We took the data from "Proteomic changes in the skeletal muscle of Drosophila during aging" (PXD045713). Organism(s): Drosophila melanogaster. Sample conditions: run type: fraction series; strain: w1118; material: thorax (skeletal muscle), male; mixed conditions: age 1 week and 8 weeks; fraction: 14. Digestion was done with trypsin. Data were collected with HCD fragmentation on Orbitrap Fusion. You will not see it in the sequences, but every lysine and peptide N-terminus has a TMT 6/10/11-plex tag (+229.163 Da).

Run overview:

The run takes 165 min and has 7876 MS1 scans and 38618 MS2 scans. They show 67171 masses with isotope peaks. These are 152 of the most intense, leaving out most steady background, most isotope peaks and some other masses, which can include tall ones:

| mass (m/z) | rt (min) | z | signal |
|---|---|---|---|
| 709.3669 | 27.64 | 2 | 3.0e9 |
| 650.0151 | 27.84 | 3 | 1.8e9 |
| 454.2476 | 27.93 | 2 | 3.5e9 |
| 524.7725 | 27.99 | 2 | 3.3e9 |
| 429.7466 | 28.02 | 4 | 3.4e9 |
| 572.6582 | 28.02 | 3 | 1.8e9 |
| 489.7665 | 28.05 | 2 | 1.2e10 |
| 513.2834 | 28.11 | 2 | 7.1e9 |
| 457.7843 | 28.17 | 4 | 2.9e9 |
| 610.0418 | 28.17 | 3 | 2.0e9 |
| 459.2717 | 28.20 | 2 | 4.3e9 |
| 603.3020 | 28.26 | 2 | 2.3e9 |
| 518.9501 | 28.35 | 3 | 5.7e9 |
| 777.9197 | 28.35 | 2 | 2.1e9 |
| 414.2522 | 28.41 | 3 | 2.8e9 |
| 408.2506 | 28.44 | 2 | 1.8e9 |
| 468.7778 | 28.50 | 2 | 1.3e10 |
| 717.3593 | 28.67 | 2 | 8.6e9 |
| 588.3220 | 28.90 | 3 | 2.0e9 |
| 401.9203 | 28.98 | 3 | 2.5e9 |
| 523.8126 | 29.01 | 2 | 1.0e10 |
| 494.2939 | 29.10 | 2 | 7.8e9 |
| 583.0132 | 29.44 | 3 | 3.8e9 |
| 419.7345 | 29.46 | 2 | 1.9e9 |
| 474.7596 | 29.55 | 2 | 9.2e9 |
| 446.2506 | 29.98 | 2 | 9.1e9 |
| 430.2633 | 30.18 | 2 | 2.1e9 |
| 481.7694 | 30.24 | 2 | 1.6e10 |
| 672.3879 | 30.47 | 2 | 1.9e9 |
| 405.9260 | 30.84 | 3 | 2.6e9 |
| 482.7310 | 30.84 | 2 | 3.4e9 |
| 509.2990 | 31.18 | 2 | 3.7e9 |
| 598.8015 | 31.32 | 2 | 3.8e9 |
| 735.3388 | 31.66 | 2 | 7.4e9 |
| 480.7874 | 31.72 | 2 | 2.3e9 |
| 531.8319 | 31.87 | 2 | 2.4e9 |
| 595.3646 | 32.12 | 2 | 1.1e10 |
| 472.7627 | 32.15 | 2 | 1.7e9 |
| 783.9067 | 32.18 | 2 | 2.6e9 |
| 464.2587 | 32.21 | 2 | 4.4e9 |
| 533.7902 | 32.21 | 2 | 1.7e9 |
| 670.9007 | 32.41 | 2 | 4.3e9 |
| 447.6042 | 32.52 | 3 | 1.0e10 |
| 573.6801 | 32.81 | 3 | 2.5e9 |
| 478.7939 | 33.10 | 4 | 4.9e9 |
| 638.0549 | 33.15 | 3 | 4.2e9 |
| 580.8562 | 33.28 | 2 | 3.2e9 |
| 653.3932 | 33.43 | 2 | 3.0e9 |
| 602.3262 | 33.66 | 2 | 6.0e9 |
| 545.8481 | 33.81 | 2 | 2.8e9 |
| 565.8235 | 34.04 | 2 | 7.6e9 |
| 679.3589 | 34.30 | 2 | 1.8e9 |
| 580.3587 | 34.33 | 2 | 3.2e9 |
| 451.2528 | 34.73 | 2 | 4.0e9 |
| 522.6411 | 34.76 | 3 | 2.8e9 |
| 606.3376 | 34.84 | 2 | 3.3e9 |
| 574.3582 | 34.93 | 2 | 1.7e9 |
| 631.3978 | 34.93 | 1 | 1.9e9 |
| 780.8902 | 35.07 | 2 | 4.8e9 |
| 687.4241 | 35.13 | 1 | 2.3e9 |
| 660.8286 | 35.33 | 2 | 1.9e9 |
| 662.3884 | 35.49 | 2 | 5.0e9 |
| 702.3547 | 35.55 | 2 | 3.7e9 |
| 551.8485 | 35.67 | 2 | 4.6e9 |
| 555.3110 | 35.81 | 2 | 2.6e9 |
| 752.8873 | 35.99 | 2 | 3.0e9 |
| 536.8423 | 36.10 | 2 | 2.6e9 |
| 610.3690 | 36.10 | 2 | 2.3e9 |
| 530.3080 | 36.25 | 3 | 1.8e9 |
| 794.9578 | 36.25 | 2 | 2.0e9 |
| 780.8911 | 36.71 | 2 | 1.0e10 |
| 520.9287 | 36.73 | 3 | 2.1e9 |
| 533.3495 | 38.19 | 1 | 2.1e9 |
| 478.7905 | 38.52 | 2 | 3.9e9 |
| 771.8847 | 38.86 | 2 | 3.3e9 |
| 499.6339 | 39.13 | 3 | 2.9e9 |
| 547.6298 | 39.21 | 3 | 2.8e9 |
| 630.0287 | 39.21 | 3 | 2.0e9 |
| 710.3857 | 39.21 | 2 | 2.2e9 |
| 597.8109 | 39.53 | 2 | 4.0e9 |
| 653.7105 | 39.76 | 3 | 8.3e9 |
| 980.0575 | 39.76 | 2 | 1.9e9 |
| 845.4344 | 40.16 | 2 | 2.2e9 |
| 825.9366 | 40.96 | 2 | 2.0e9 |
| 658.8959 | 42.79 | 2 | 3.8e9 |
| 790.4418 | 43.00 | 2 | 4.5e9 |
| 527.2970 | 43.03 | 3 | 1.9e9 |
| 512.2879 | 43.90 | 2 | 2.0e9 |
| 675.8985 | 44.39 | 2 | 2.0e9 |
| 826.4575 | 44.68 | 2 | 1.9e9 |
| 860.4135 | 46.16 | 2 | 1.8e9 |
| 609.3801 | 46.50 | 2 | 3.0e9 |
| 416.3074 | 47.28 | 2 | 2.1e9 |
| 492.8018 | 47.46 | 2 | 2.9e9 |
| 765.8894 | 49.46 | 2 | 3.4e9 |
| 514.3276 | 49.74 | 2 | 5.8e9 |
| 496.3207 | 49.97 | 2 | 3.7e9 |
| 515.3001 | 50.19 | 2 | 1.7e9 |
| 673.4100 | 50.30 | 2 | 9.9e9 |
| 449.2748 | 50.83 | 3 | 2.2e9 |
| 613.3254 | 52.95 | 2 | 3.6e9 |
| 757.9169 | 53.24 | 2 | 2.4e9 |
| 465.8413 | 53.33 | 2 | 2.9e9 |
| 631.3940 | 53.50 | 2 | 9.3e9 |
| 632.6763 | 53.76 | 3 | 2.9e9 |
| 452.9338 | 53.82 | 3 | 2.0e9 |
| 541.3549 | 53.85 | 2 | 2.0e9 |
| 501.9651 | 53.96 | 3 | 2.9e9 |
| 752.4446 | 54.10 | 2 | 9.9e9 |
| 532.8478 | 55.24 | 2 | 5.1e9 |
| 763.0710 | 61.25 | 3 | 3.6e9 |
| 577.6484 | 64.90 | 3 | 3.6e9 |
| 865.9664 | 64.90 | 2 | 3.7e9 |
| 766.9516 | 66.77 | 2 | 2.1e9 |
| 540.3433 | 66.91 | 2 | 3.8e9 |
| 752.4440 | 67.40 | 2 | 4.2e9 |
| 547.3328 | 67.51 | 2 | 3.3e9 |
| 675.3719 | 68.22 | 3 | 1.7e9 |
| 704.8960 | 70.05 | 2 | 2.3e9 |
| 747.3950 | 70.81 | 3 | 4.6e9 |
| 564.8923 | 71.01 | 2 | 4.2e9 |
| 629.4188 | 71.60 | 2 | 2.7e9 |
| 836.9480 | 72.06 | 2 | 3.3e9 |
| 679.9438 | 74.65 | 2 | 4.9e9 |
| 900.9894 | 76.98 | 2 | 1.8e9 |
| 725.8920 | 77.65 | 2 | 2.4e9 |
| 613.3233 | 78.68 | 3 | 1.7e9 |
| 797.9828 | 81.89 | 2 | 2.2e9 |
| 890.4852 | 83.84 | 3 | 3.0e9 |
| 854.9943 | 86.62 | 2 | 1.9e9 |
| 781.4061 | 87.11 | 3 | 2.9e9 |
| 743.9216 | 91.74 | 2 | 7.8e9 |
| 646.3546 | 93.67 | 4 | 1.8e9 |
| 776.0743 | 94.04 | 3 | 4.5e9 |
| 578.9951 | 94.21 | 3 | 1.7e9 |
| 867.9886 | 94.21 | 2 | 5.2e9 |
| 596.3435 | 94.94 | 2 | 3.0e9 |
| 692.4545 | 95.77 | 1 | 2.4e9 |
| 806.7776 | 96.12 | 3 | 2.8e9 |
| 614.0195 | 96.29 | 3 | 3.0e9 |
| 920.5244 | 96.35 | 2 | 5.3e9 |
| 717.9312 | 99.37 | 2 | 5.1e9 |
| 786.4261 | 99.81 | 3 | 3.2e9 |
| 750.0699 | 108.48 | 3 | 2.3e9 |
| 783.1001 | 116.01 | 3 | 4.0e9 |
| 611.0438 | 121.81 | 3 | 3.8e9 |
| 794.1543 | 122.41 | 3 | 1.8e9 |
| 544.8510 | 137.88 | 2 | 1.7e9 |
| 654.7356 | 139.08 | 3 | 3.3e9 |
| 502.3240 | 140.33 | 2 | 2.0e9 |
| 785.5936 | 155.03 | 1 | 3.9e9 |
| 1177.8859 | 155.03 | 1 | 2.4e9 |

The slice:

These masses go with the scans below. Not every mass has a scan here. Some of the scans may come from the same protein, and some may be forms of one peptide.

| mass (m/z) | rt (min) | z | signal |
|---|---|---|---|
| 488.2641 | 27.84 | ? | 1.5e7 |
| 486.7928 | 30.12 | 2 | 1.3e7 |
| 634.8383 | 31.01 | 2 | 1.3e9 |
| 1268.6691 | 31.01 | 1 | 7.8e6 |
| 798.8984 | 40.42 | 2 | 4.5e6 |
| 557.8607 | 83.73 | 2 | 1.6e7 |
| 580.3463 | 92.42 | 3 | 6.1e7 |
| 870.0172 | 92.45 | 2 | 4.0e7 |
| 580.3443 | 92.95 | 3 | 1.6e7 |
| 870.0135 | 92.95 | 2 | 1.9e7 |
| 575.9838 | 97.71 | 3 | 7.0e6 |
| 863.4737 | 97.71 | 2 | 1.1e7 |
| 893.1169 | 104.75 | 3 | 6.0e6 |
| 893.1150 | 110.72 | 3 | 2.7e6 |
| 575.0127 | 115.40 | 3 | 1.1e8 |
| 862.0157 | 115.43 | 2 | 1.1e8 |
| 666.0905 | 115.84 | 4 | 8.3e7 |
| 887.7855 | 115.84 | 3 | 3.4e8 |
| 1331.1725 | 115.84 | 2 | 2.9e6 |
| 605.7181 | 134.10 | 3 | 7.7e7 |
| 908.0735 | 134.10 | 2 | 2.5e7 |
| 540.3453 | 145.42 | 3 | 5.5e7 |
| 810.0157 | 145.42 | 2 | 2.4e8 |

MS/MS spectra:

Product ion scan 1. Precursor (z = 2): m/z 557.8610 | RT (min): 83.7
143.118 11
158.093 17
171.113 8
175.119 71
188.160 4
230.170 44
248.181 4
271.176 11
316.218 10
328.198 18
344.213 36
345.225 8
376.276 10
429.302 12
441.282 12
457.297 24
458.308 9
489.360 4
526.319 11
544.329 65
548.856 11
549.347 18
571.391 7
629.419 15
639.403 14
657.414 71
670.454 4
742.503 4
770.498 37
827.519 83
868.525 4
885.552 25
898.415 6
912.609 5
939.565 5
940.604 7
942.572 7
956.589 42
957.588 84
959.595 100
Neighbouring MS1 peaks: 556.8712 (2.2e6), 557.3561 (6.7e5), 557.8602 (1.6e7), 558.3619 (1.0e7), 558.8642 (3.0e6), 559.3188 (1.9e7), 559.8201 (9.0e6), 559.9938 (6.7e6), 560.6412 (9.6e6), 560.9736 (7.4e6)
Top candidate: NLSILGIR (fairly high, 95%)
Labelled peaks: {"175.119": "y1", "345.225": "y3", "458.308": "y4", "571.391": "y5", "344.213": "b1", "457.297": "b2", "544.329": "b3", "657.414": "b4", "770.498": "b5", "827.519": "b6", "940.604": "b7", "158.093": "y1-NH3", "271.176": "y2-NH3", "328.198": "y3-NH3", "441.282": "y4-NH3", "526.319": "b3-H2O", "639.403": "b4-H2O", "316.218": "a1", "429.302": "a2", "629.419": "a4", "742.503": "a5", "912.609": "a7", "548.856": "precursor-H2O(2+)", "549.347": "precursor-NH3(2+)", "143.118": "internal-LG-CO", "171.113": "internal-LG", "230.170": "tag ion"}

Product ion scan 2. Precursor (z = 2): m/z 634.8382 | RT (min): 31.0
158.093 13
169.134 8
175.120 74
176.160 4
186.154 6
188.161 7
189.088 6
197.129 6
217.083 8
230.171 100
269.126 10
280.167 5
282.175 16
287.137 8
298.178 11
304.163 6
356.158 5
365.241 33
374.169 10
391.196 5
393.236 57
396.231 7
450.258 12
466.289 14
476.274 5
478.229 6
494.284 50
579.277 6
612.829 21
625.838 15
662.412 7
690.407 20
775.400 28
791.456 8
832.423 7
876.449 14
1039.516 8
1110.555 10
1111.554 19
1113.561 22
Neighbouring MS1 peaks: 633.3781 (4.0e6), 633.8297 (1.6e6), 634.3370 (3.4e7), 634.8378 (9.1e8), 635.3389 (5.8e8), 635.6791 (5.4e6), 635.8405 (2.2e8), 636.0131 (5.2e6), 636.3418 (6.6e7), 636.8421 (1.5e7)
Top candidate: YTPVTSSER (high, 99%)
Labelled peaks: {"175.120": "y1", "304.163": "y2", "391.196": "y3", "478.229": "y4", "579.277": "y5", "775.400": "y7", "876.449": "y8", "393.236": "b1", "494.284": "b2", "690.407": "b4", "791.456": "b5", "158.093": "y1-NH3", "287.137": "y2-NH3", "374.169": "y3-NH3", "476.274": "b2-H2O", "365.241": "a1", "466.289": "a2", "662.412": "a4", "625.838": "precursor-H2O(2+)", "169.134": "internal-PV-CO", "189.088": "internal-TS", "197.129": "internal-PV", "217.083": "internal-SE", "280.167": "internal-TPV-H2O", "298.178": "internal-TPV", "230.171": "tag ion"}

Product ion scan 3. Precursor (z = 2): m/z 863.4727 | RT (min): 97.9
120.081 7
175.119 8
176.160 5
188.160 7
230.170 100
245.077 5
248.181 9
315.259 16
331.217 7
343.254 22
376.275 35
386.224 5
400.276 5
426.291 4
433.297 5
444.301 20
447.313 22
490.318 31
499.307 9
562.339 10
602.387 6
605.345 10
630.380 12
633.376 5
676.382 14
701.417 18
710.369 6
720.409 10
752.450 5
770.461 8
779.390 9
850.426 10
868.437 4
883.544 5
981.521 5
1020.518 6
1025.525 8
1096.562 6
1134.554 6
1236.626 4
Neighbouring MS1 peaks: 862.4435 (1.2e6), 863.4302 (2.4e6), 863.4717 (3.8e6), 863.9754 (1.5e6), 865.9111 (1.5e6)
Top candidate: ITWAYWADGGK (high, 99%)
Labelled peaks: {"376.275": "y1", "433.297": "y2", "490.318": "y3", "605.345": "y4", "676.382": "y5", "1025.525": "y7", "1096.562": "y8", "343.254": "b1", "444.301": "b2", "630.380": "b3", "701.417": "b4", "1236.626": "b8", "426.291": "b2-H2O", "315.259": "a1", "602.387": "a3", "230.170": "tag ion"}

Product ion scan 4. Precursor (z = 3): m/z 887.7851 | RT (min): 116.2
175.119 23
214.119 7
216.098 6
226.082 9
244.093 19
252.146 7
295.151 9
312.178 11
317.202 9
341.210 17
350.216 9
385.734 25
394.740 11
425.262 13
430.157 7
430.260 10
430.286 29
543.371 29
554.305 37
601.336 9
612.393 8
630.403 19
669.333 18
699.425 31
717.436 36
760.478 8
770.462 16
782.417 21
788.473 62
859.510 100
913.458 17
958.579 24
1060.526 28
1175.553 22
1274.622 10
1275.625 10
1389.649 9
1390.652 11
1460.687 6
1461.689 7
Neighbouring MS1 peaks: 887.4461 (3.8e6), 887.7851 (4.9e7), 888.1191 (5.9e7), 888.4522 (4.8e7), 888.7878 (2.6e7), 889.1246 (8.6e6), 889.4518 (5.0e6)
Top candidate: SIISSAAVNEADVDFMLDEIHR (high, 99%)
Labelled peaks: {"175.119": "y1", "312.178": "y2", "425.262": "y3", "554.305": "y4", "669.333": "y5", "782.417": "y6", "913.458": "y7", "1060.526": "y8", "1175.553": "y9", "1274.622": "y10", "1389.649": "y11", "1460.687": "y12", "317.202": "b1", "430.286": "b2", "543.371": "b3", "630.403": "b4", "717.436": "b5", "788.473": "b6", "859.510": "b7", "958.579": "b8", "295.151": "y2-NH3", "612.393": "b4-H2O", "699.425": "b5-H2O", "770.462": "b6-H2O", "760.478": "a6", "214.119": "internal-VN", "216.098": "internal-NE-CO", "226.082": "internal-NE-H2O", "244.093": "internal-NE", "430.157": "internal-NEAD", "1275.625": "y10 13C", "1390.652": "y11 13C", "1461.689": "y12 13C"}

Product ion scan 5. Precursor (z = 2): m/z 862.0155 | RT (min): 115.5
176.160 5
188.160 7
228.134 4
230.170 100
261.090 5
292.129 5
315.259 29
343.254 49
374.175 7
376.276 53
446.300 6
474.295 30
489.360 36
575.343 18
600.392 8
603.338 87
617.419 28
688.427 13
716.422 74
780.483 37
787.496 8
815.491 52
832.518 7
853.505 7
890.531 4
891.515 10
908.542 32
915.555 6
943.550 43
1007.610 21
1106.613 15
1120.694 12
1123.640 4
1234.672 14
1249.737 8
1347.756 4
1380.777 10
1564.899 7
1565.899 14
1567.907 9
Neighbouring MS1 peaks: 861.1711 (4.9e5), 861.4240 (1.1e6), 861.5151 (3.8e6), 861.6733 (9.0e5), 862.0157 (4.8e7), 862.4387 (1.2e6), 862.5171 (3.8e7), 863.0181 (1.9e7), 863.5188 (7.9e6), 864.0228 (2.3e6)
Top candidate: LMELVQYQLK (high, 99%)
Labelled peaks: {"376.276": "y1", "489.360": "y2", "617.419": "y3", "780.483": "y4", "908.542": "y5", "1007.610": "y6", "1120.694": "y7", "1249.737": "y8", "1380.777": "y9", "343.254": "b1", "474.295": "b2", "603.338": "b3", "716.422": "b4", "815.491": "b5", "943.550": "b6", "1106.613": "b7", "1234.672": "b8", "1347.756": "b9", "600.392": "y3-NH3", "891.515": "y5-NH3", "315.259": "a1", "446.300": "a2", "575.343": "a3", "688.427": "a4", "787.496": "a5", "915.555": "a6", "853.505": "precursor-NH3(2+)", "228.134": "internal-VQ", "261.090": "internal-ME", "292.129": "internal-QY", "374.175": "internal-MEL", "230.170": "tag ion"}

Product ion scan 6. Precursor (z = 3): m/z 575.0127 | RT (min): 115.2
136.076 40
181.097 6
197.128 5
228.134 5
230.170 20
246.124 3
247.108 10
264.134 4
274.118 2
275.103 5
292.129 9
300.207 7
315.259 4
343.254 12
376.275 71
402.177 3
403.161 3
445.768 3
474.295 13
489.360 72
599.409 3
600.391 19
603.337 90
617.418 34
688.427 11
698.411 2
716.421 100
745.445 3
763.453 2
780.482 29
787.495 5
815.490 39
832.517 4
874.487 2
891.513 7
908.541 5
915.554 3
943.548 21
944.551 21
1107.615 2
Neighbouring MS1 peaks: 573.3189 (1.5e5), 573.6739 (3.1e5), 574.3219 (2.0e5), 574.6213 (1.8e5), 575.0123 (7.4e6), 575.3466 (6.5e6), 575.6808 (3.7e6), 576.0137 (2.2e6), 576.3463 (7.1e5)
Same neutral mass as scan 5, in a different charge state and at about the same time. The peaks in common include scan 5's b4, b5, b6, y1, y2, y3, y4 and y5.
Top candidate: LMELVQYQLK (high, 99%)
Labelled peaks: {"376.275": "y1", "489.360": "y2", "617.418": "y3", "780.482": "y4", "908.541": "y5", "343.254": "b1", "474.295": "b2", "603.337": "b3", "716.421": "b4", "815.490": "b5", "943.548": "b6", "599.409": "y3-H2O", "600.391": "y3-NH3", "763.453": "y4-NH3", "891.513": "y5-NH3", "698.411": "b4-H2O", "315.259": "a1", "688.427": "a4", "787.495": "a5", "915.554": "a6", "228.134": "internal-VQ", "264.134": "internal-QY-CO", "292.129": "internal-QY", "136.076": "imm. Y", "230.170": "tag ion", "944.551": "b6 13C"}

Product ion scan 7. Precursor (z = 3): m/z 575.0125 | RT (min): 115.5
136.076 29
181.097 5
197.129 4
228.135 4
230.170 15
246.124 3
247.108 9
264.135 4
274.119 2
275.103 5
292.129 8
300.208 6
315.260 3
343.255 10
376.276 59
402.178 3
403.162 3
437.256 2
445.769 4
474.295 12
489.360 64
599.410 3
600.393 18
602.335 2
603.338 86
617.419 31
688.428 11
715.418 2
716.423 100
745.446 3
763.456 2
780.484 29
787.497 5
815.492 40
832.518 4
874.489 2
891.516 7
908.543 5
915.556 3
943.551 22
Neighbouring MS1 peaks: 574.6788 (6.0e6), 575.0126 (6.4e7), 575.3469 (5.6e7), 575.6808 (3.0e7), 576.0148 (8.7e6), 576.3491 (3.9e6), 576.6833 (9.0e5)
Same precursor as scan 6 and at about the same time. The peaks in common include scan 6's b4, b5, b6, y1, y2, y3, y4 and y5.
Top candidate: LMELVQYQLK (high, 99%)
Labelled peaks: {"376.276": "y1", "489.360": "y2", "617.419": "y3", "780.484": "y4", "908.543": "y5", "343.255": "b1", "474.295": "b2", "603.338": "b3", "716.423": "b4", "815.492": "b5", "943.551": "b6", "599.410": "y3-H2O", "600.393": "y3-NH3", "763.456": "y4-NH3", "891.516": "y5-NH3", "315.260": "a1", "688.428": "a4", "787.497": "a5", "915.556": "a6", "228.135": "internal-VQ", "264.135": "internal-QY-CO", "292.129": "internal-QY", "136.076": "imm. Y", "230.170": "tag ion"}

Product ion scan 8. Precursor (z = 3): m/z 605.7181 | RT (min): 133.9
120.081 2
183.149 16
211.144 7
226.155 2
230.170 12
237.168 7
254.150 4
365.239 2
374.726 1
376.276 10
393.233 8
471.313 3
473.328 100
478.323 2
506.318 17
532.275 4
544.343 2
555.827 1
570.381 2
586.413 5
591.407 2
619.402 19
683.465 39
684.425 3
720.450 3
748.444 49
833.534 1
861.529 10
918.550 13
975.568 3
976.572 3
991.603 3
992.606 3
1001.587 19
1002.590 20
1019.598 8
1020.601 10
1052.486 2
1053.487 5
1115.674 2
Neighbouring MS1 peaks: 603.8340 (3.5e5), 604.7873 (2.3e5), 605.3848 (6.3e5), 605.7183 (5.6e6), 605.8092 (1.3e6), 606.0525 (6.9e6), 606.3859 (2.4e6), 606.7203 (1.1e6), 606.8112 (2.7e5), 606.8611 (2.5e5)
Top candidate: YLIEIGTIPLPK (high, 99%)
Labelled peaks: {"376.276": "y1", "473.328": "y2", "237.168": "y2(2+)", "586.413": "y3", "683.465": "y4", "393.233": "b1", "506.318": "b2", "619.402": "b3", "748.444": "b4", "861.529": "b5", "918.550": "b6", "1019.598": "b7", "1001.587": "b7-H2O", "365.239": "a1", "478.323": "a2", "591.407": "a3", "720.450": "a4", "833.534": "a5", "991.603": "a7", "183.149": "internal-IP-CO", "211.144": "internal-IP", "230.170": "tag ion", "992.606": "a7 13C", "1002.590": "b7-H2O 13C", "1020.601": "b7 13C"}

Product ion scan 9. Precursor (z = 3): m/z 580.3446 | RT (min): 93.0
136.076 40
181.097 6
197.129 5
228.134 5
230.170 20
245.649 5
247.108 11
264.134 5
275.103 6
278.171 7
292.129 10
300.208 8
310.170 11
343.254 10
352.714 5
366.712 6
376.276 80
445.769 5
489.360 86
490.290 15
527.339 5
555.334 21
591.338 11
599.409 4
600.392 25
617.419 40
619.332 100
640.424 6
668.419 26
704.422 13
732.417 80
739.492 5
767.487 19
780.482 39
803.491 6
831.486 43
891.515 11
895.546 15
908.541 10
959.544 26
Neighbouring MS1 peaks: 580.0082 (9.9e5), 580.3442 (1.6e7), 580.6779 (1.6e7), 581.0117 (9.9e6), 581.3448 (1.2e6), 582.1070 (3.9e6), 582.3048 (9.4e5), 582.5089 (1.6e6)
Against scan 5, this peptide measures about 16.00 Da heavier. Recurring here: that scan's b1, y1, y2, y3, y4 and y5. Moved by the same mass: scan 5's b2 to 490.290, b3 to 619.332, b4 to 732.417, b5 to 831.486, b6 to 959.544.
Top candidate: LM(ox)ELVQYQLK (high, 99%)
Labelled peaks: {"376.276": "y1", "489.360": "y2", "617.419": "y3", "780.482": "y4", "908.541": "y5", "343.254": "b1", "490.290": "b2", "619.332": "b3", "732.417": "b4", "831.486": "b5", "959.544": "b6", "599.409": "y3-H2O", "600.392": "y3-NH3", "891.515": "y5-NH3", "555.334": "b3-CH4SO", "668.419": "b4-CH4SO", "767.487": "b5-CH4SO", "895.546": "b6-CH4SO", "591.338": "a3", "704.422": "a4", "803.491": "a5", "228.134": "internal-VQ", "264.134": "internal-QY-CO", "292.129": "internal-QY", "136.076": "imm. Y", "230.170": "tag ion"}

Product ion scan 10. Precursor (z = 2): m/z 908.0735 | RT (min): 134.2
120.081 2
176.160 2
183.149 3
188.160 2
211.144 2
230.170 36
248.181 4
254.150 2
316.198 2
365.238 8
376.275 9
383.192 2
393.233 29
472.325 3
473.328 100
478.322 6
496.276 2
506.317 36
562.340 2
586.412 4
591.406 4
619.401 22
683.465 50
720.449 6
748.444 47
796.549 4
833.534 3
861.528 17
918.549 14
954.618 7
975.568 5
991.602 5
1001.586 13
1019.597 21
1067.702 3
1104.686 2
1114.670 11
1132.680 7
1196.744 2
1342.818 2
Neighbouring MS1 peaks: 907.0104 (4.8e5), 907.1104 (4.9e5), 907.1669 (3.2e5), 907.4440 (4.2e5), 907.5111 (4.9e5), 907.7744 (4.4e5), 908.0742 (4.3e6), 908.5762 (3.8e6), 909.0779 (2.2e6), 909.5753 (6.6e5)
The same neutral mass as scan 8, in a different charge state and at about the same time. Recurring here: that scan's b4, b5, b6, b7, y1, y2, y3 and y4.
Top candidate: YLIEIGTIPLPK (high, 99%)
Labelled peaks: {"376.275": "y1", "473.328": "y2", "586.412": "y3", "683.465": "y4", "796.549": "y5", "954.618": "y7", "1067.702": "y8", "1196.744": "y9", "393.233": "b1", "506.317": "b2", "619.401": "b3", "748.444": "b4", "861.528": "b5", "918.549": "b6", "1019.597": "b7", "1132.680": "b8", "1342.818": "b10", "1001.586": "b7-H2O", "1114.670": "b8-H2O", "365.238": "a1", "478.322": "a2", "591.406": "a3", "720.449": "a4", "833.534": "a5", "991.602": "a7", "1104.686": "a8", "183.149": "internal-IP-CO", "211.144": "internal-IP", "230.170": "tag ion"}

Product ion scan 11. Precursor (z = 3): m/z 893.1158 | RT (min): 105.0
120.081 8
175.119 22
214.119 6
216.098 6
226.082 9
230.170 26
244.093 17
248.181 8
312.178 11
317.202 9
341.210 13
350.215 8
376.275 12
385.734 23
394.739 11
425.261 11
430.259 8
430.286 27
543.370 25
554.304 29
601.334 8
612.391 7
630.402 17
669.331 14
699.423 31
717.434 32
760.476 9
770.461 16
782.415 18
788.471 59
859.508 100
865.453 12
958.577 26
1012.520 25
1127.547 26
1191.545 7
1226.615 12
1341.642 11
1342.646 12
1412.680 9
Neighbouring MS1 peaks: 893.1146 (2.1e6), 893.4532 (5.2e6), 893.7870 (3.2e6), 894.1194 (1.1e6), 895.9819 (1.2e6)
Against scan 4, the neutral mass is about 15.99 Da heavier. The peaks in common include that scan's b7, b8, y1, y2, y3, y4, y5 and y6. Shifted by that mass: scan 4's y9 to 1191.545.
Top candidate: SIISSAAVNEADVDFM(ox)LDEIHR (high, 99%)
Labelled peaks: {"175.119": "y1", "312.178": "y2", "425.261": "y3", "554.304": "y4", "669.331": "y5", "782.415": "y6", "1191.545": "y9", "317.202": "b1", "430.286": "b2", "543.370": "b3", "630.402": "b4", "717.434": "b5", "788.471": "b6", "859.508": "b7", "958.577": "b8", "865.453": "y7-CH4SO", "1012.520": "y8-CH4SO", "1127.547": "y9-CH4SO", "1226.615": "y10-CH4SO", "1341.642": "y11-CH4SO", "1412.680": "y12-CH4SO", "612.391": "b4-H2O", "699.423": "b5-H2O", "770.461": "b6-H2O", "760.476": "a6", "214.119": "internal-VN", "216.098": "internal-NE-CO", "226.082": "internal-NE-H2O", "244.093": "internal-NE", "120.081": "imm. F", "230.170": "tag ion", "1342.646": "y11-CH4SO 13C"}

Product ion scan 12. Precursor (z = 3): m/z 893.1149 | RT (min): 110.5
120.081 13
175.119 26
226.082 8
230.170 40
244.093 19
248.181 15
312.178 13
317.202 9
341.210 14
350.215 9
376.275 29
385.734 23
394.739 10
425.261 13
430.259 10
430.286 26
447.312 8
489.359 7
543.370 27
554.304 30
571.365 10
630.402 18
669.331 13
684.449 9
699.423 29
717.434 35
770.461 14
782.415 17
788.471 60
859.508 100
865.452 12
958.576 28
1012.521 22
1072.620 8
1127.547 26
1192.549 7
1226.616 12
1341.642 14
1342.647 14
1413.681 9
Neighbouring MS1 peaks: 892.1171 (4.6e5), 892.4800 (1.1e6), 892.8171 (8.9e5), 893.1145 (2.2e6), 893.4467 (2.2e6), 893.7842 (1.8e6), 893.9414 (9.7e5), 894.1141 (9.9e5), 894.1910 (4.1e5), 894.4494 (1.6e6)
Same precursor as scan 11, but 6 min later. Shared peaks include that scan's b7, b8, y1, y2, y3, y4, y5 and y6.
Top candidate: SIISSAAVNEADVDFM(ox)LDEIHR (high, 99%)
Labelled peaks: {"175.119": "y1", "312.178": "y2", "425.261": "y3", "554.304": "y4", "669.331": "y5", "782.415": "y6", "317.202": "b1", "430.286": "b2", "543.370": "b3", "630.402": "b4", "717.434": "b5", "788.471": "b6", "859.508": "b7", "958.576": "b8", "1072.620": "b9", "865.452": "y7-CH4SO", "1012.521": "y8-CH4SO", "1127.547": "y9-CH4SO", "1226.616": "y10-CH4SO", "1341.642": "y11-CH4SO", "699.423": "b5-H2O", "770.461": "b6-H2O", "226.082": "internal-NE-H2O", "244.093": "internal-NE", "120.081": "imm. F", "230.170": "tag ion", "1342.647": "y11-CH4SO 13C"}

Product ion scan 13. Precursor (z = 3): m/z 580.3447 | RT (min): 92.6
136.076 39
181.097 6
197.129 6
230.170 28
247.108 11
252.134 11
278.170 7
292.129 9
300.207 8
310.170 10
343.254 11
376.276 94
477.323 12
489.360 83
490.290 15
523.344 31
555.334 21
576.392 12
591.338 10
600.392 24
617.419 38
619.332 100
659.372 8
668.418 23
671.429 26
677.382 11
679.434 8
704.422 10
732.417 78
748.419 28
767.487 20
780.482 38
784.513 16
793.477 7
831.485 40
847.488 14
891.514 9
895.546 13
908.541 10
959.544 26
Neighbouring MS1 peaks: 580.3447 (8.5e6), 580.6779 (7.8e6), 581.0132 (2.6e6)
Same precursor as scan 9 and at about the same time. Recurring here: scan 9's b4, b5, b6, y1, y2, y3, y4 and y5.
Top candidate: LM(ox)ELVQYQLK (high, 99%)
Labelled peaks: {"376.276": "y1", "489.360": "y2", "617.419": "y3", "780.482": "y4", "908.541": "y5", "343.254": "b1", "490.290": "b2", "619.332": "b3", "732.417": "b4", "831.485": "b5", "959.544": "b6", "600.392": "y3-NH3", "891.514": "y5-NH3", "555.334": "b3-CH4SO", "668.418": "b4-CH4SO", "767.487": "b5-CH4SO", "895.546": "b6-CH4SO", "591.338": "a3", "704.422": "a4", "292.129": "internal-QY", "136.076": "imm. Y", "230.170": "tag ion"}

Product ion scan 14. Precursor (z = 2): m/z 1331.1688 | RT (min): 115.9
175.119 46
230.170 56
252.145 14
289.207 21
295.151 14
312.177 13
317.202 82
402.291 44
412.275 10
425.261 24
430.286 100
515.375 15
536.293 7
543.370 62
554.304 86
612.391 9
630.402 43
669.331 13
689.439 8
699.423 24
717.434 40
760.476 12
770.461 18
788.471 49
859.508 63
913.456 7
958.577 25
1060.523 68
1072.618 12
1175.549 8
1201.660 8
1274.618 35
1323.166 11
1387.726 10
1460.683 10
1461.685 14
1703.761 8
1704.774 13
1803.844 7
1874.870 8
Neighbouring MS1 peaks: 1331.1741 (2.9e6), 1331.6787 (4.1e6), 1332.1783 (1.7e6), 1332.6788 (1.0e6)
Same neutral mass as scan 4, in a different charge state and at about the same time. Shared peaks include that scan's y3, y4, y5, y7, y8, y9, y10 and y12.
Top candidate: SIISSAAVNEADVDFMLDEIHR (high, 99%)
Labelled peaks: {"175.119": "y1", "312.177": "y2", "425.261": "y3", "554.304": "y4", "669.331": "y5", "913.456": "y7", "1060.523": "y8", "1175.549": "y9", "1274.618": "y10", "1460.683": "y12", "1703.761": "y14", "317.202": "b1", "430.286": "b2", "543.370": "b3", "630.402": "b4", "717.434": "b5", "788.471": "b6", "859.508": "b7", "958.577": "b8", "1072.618": "b9", "1201.660": "b10", "1387.726": "b12", "295.151": "y2-NH3", "536.293": "y4-H2O", "412.275": "b2-H2O", "612.391": "b4-H2O", "699.423": "b5-H2O", "770.461": "b6-H2O", "289.207": "a1", "402.291": "a2", "515.375": "a3", "689.439": "a5", "760.476": "a6", "230.170": "tag ion", "1461.685": "y12 13C", "1704.774": "y14 13C"}

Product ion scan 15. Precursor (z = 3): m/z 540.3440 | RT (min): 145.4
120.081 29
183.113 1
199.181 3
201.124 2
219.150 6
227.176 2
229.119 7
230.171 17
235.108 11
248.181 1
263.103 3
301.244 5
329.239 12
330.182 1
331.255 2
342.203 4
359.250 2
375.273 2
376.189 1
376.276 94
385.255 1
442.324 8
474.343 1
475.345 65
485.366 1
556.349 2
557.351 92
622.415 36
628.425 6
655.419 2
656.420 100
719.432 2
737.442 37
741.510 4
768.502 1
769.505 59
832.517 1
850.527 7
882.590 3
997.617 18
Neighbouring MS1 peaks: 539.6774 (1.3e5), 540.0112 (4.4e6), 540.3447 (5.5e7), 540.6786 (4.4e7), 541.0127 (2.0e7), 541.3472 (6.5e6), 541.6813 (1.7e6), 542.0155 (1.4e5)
Top candidate: VIDVLLDFVK (high, 99%)
Labelled peaks: {"376.276": "y1", "475.345": "y2", "622.415": "y3", "737.442": "y4", "850.527": "y5", "329.239": "b1", "442.324": "b2", "557.351": "b3", "656.420": "b4", "769.505": "b5", "882.590": "b6", "997.617": "b7", "359.250": "y1-NH3", "719.432": "y4-H2O", "832.517": "y5-H2O", "301.244": "a1", "628.425": "a4", "741.510": "a5", "199.181": "internal-LL-CO", "201.124": "internal-ID-CO", "227.176": "internal-LL", "229.119": "internal-ID", "235.108": "internal-DF-CO", "263.103": "internal-DF", "342.203": "internal-LLD", "376.189": "internal-LDF", "120.081": "imm. F", "230.171": "tag ion"}

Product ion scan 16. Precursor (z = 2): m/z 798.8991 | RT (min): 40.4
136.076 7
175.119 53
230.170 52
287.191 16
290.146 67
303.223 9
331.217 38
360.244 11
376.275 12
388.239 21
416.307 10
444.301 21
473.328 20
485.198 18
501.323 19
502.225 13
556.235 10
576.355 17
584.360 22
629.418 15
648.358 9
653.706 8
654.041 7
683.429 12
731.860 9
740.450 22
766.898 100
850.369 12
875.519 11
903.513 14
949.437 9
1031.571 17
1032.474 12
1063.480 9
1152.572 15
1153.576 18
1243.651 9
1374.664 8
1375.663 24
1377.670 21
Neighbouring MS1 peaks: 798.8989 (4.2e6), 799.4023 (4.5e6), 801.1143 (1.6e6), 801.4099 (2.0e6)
Top candidate: GTLM(ox)VGYQPDDR (high, 99%)
Labelled peaks: {"175.119": "y1", "290.146": "y2", "502.225": "y4", "850.369": "y7", "949.437": "y8", "287.191": "b1", "388.239": "b2", "501.323": "b3", "648.358": "b4", "485.198": "y4-NH3", "1032.474": "y9-CH4SO", "584.360": "b4-CH4SO", "683.429": "b5-CH4SO", "740.450": "b6-CH4SO", "903.513": "b7-CH4SO", "1031.571": "b8-CH4SO", "1243.651": "b10-CH4SO", "360.244": "a2", "473.328": "a3", "766.898": "precursor-CH4SO(2+)", "136.076": "imm. Y", "230.170": "tag ion"}

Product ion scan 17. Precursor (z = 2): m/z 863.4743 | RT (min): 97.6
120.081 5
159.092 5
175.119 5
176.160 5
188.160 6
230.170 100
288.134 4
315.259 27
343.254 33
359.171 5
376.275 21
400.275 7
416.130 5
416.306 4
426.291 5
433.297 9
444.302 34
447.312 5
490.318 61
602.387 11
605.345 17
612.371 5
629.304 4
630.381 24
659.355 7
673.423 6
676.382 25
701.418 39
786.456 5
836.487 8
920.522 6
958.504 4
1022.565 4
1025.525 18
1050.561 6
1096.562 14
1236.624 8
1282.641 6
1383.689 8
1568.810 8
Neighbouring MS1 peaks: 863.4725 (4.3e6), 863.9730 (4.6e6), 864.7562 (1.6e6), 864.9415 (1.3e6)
Same precursor as scan 3 and at about the same time. Shared peaks include that scan's b8, y1, y2, y3, y4, y5, y7 and y8.
Top candidate: ITWAYWADGGK (high, 99%)
Labelled peaks: {"376.275": "y1", "433.297": "y2", "490.318": "y3", "605.345": "y4", "676.382": "y5", "1025.525": "y7", "1096.562": "y8", "1282.641": "y9", "1383.689": "y10", "343.254": "b1", "444.302": "b2", "630.381": "b3", "701.418": "b4", "1050.561": "b6", "1236.624": "b8", "659.355": "y5-NH3", "426.291": "b2-H2O", "612.371": "b3-H2O", "315.259": "a1", "416.306": "a2", "602.387": "a3", "673.423": "a4", "1022.565": "a6", "288.134": "internal-TW", "359.171": "internal-TWA", "159.092": "imm. W", "230.170": "tag ion"}

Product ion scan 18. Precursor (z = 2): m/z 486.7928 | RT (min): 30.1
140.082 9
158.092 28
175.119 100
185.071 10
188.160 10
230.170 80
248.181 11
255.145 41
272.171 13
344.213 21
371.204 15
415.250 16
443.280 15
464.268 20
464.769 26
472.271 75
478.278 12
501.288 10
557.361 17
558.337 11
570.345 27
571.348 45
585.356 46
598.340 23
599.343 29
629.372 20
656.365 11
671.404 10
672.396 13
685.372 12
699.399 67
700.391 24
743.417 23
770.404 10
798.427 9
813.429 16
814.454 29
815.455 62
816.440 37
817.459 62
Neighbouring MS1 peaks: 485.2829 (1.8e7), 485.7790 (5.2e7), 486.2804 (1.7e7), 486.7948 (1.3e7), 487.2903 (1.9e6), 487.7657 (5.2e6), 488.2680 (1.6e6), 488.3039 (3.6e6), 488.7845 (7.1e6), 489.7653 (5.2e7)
Top candidate: NAGINVR (high, 99%)
Labelled peaks: {"175.119": "y1", "558.337": "y5", "629.372": "y6", "344.213": "b1", "415.250": "b2", "472.271": "b3", "585.356": "b4", "699.399": "b5", "158.092": "y1-NH3", "371.204": "y3-NH3", "557.361": "a4", "671.404": "a5", "478.278": "precursor-NH3(2+)", "230.170": "tag ion"}

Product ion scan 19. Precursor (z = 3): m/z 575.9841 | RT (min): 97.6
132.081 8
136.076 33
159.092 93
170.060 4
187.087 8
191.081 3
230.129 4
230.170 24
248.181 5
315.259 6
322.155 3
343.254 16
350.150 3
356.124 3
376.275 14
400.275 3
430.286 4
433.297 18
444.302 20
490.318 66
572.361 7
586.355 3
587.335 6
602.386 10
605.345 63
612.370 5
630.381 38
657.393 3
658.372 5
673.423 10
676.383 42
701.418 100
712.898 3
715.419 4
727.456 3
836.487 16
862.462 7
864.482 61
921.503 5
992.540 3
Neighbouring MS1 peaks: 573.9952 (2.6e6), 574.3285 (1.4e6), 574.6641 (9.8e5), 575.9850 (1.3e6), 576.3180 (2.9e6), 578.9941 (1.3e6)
Same neutral mass as scan 3, at another charge and at about the same time. Recurring here: scan 3's b2, b3, b4, y1, y2, y3, y4 and y5.
Top candidate: ITWAYWADGGK (high, 99%)
Labelled peaks: {"376.275": "y1", "433.297": "y2", "490.318": "y3", "605.345": "y4", "676.383": "y5", "862.462": "y6", "343.254": "b1", "444.302": "b2", "630.381": "b3", "701.418": "b4", "864.482": "b5", "587.335": "y4-H2O", "658.372": "y5-H2O", "612.370": "b3-H2O", "315.259": "a1", "602.386": "a3", "673.423": "a4", "836.487": "a5", "322.155": "internal-YW-CO", "350.150": "internal-YW", "136.076": "imm. Y", "159.092": "imm. W", "230.170": "tag ion"}

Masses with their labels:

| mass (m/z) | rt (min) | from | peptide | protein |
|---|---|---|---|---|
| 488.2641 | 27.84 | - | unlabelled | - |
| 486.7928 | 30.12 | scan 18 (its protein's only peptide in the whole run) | NAGINVR | CCT4 (rests on one peptide) |
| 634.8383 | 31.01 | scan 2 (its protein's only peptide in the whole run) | YTPVTSSER | GH26015p (Q7K3N4) (rests on one peptide) |
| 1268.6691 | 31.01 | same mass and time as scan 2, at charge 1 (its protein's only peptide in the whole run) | YTPVTSSER | GH26015p (Q7K3N4) (rests on one peptide) |
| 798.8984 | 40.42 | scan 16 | GTLM(ox)VGYQPDDR | Gad1 |
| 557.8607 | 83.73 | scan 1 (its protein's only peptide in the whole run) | NLSILGIR | CSN3 (rests on one peptide) |
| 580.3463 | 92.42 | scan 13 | LM(ox)ELVQYQLK | Gad1 |
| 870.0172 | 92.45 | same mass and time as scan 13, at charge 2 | LM(ox)ELVQYQLK | Gad1 |
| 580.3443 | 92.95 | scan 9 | LM(ox)ELVQYQLK | Gad1 |
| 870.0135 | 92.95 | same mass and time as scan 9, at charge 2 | LM(ox)ELVQYQLK | Gad1 |
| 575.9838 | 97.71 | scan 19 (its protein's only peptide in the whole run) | ITWAYWADGGK | lysozyme (Q7JYZ0) (rests on one peptide) |
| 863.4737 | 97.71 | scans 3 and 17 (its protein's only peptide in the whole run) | ITWAYWADGGK | lysozyme (Q7JYZ0) (rests on one peptide) |
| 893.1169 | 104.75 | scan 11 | SIISSAAVNEADVDFM(ox)LDEIHR | Gad1 |
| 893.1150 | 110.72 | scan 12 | SIISSAAVNEADVDFM(ox)LDEIHR | Gad1 |
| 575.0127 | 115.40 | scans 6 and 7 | LMELVQYQLK | Gad1 |
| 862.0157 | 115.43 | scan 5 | LMELVQYQLK | Gad1 |
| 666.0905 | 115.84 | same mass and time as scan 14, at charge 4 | SIISSAAVNEADVDFMLDEIHR | Gad1 |
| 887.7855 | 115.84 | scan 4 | SIISSAAVNEADVDFMLDEIHR | Gad1 |
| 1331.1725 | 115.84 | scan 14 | SIISSAAVNEADVDFMLDEIHR | Gad1 |
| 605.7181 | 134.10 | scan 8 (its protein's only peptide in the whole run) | YLIEIGTIPLPK | Ar3 (rests on one peptide) |
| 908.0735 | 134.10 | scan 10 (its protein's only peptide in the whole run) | YLIEIGTIPLPK | Ar3 (rests on one peptide) |
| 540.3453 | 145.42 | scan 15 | VIDVLLDFVK | Gad1 |
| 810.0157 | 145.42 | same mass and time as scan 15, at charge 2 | VIDVLLDFVK | Gad1 |

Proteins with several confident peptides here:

- Scans 4, 5, 6, 7, 9, 11, 12, 13, 14, 15 and 16: 4 peptides of Glutamate decarboxylase (Gad1, P20228). These scans cover residues 40-49, 400-409, 466-477 and 484-505 of its 510 residues.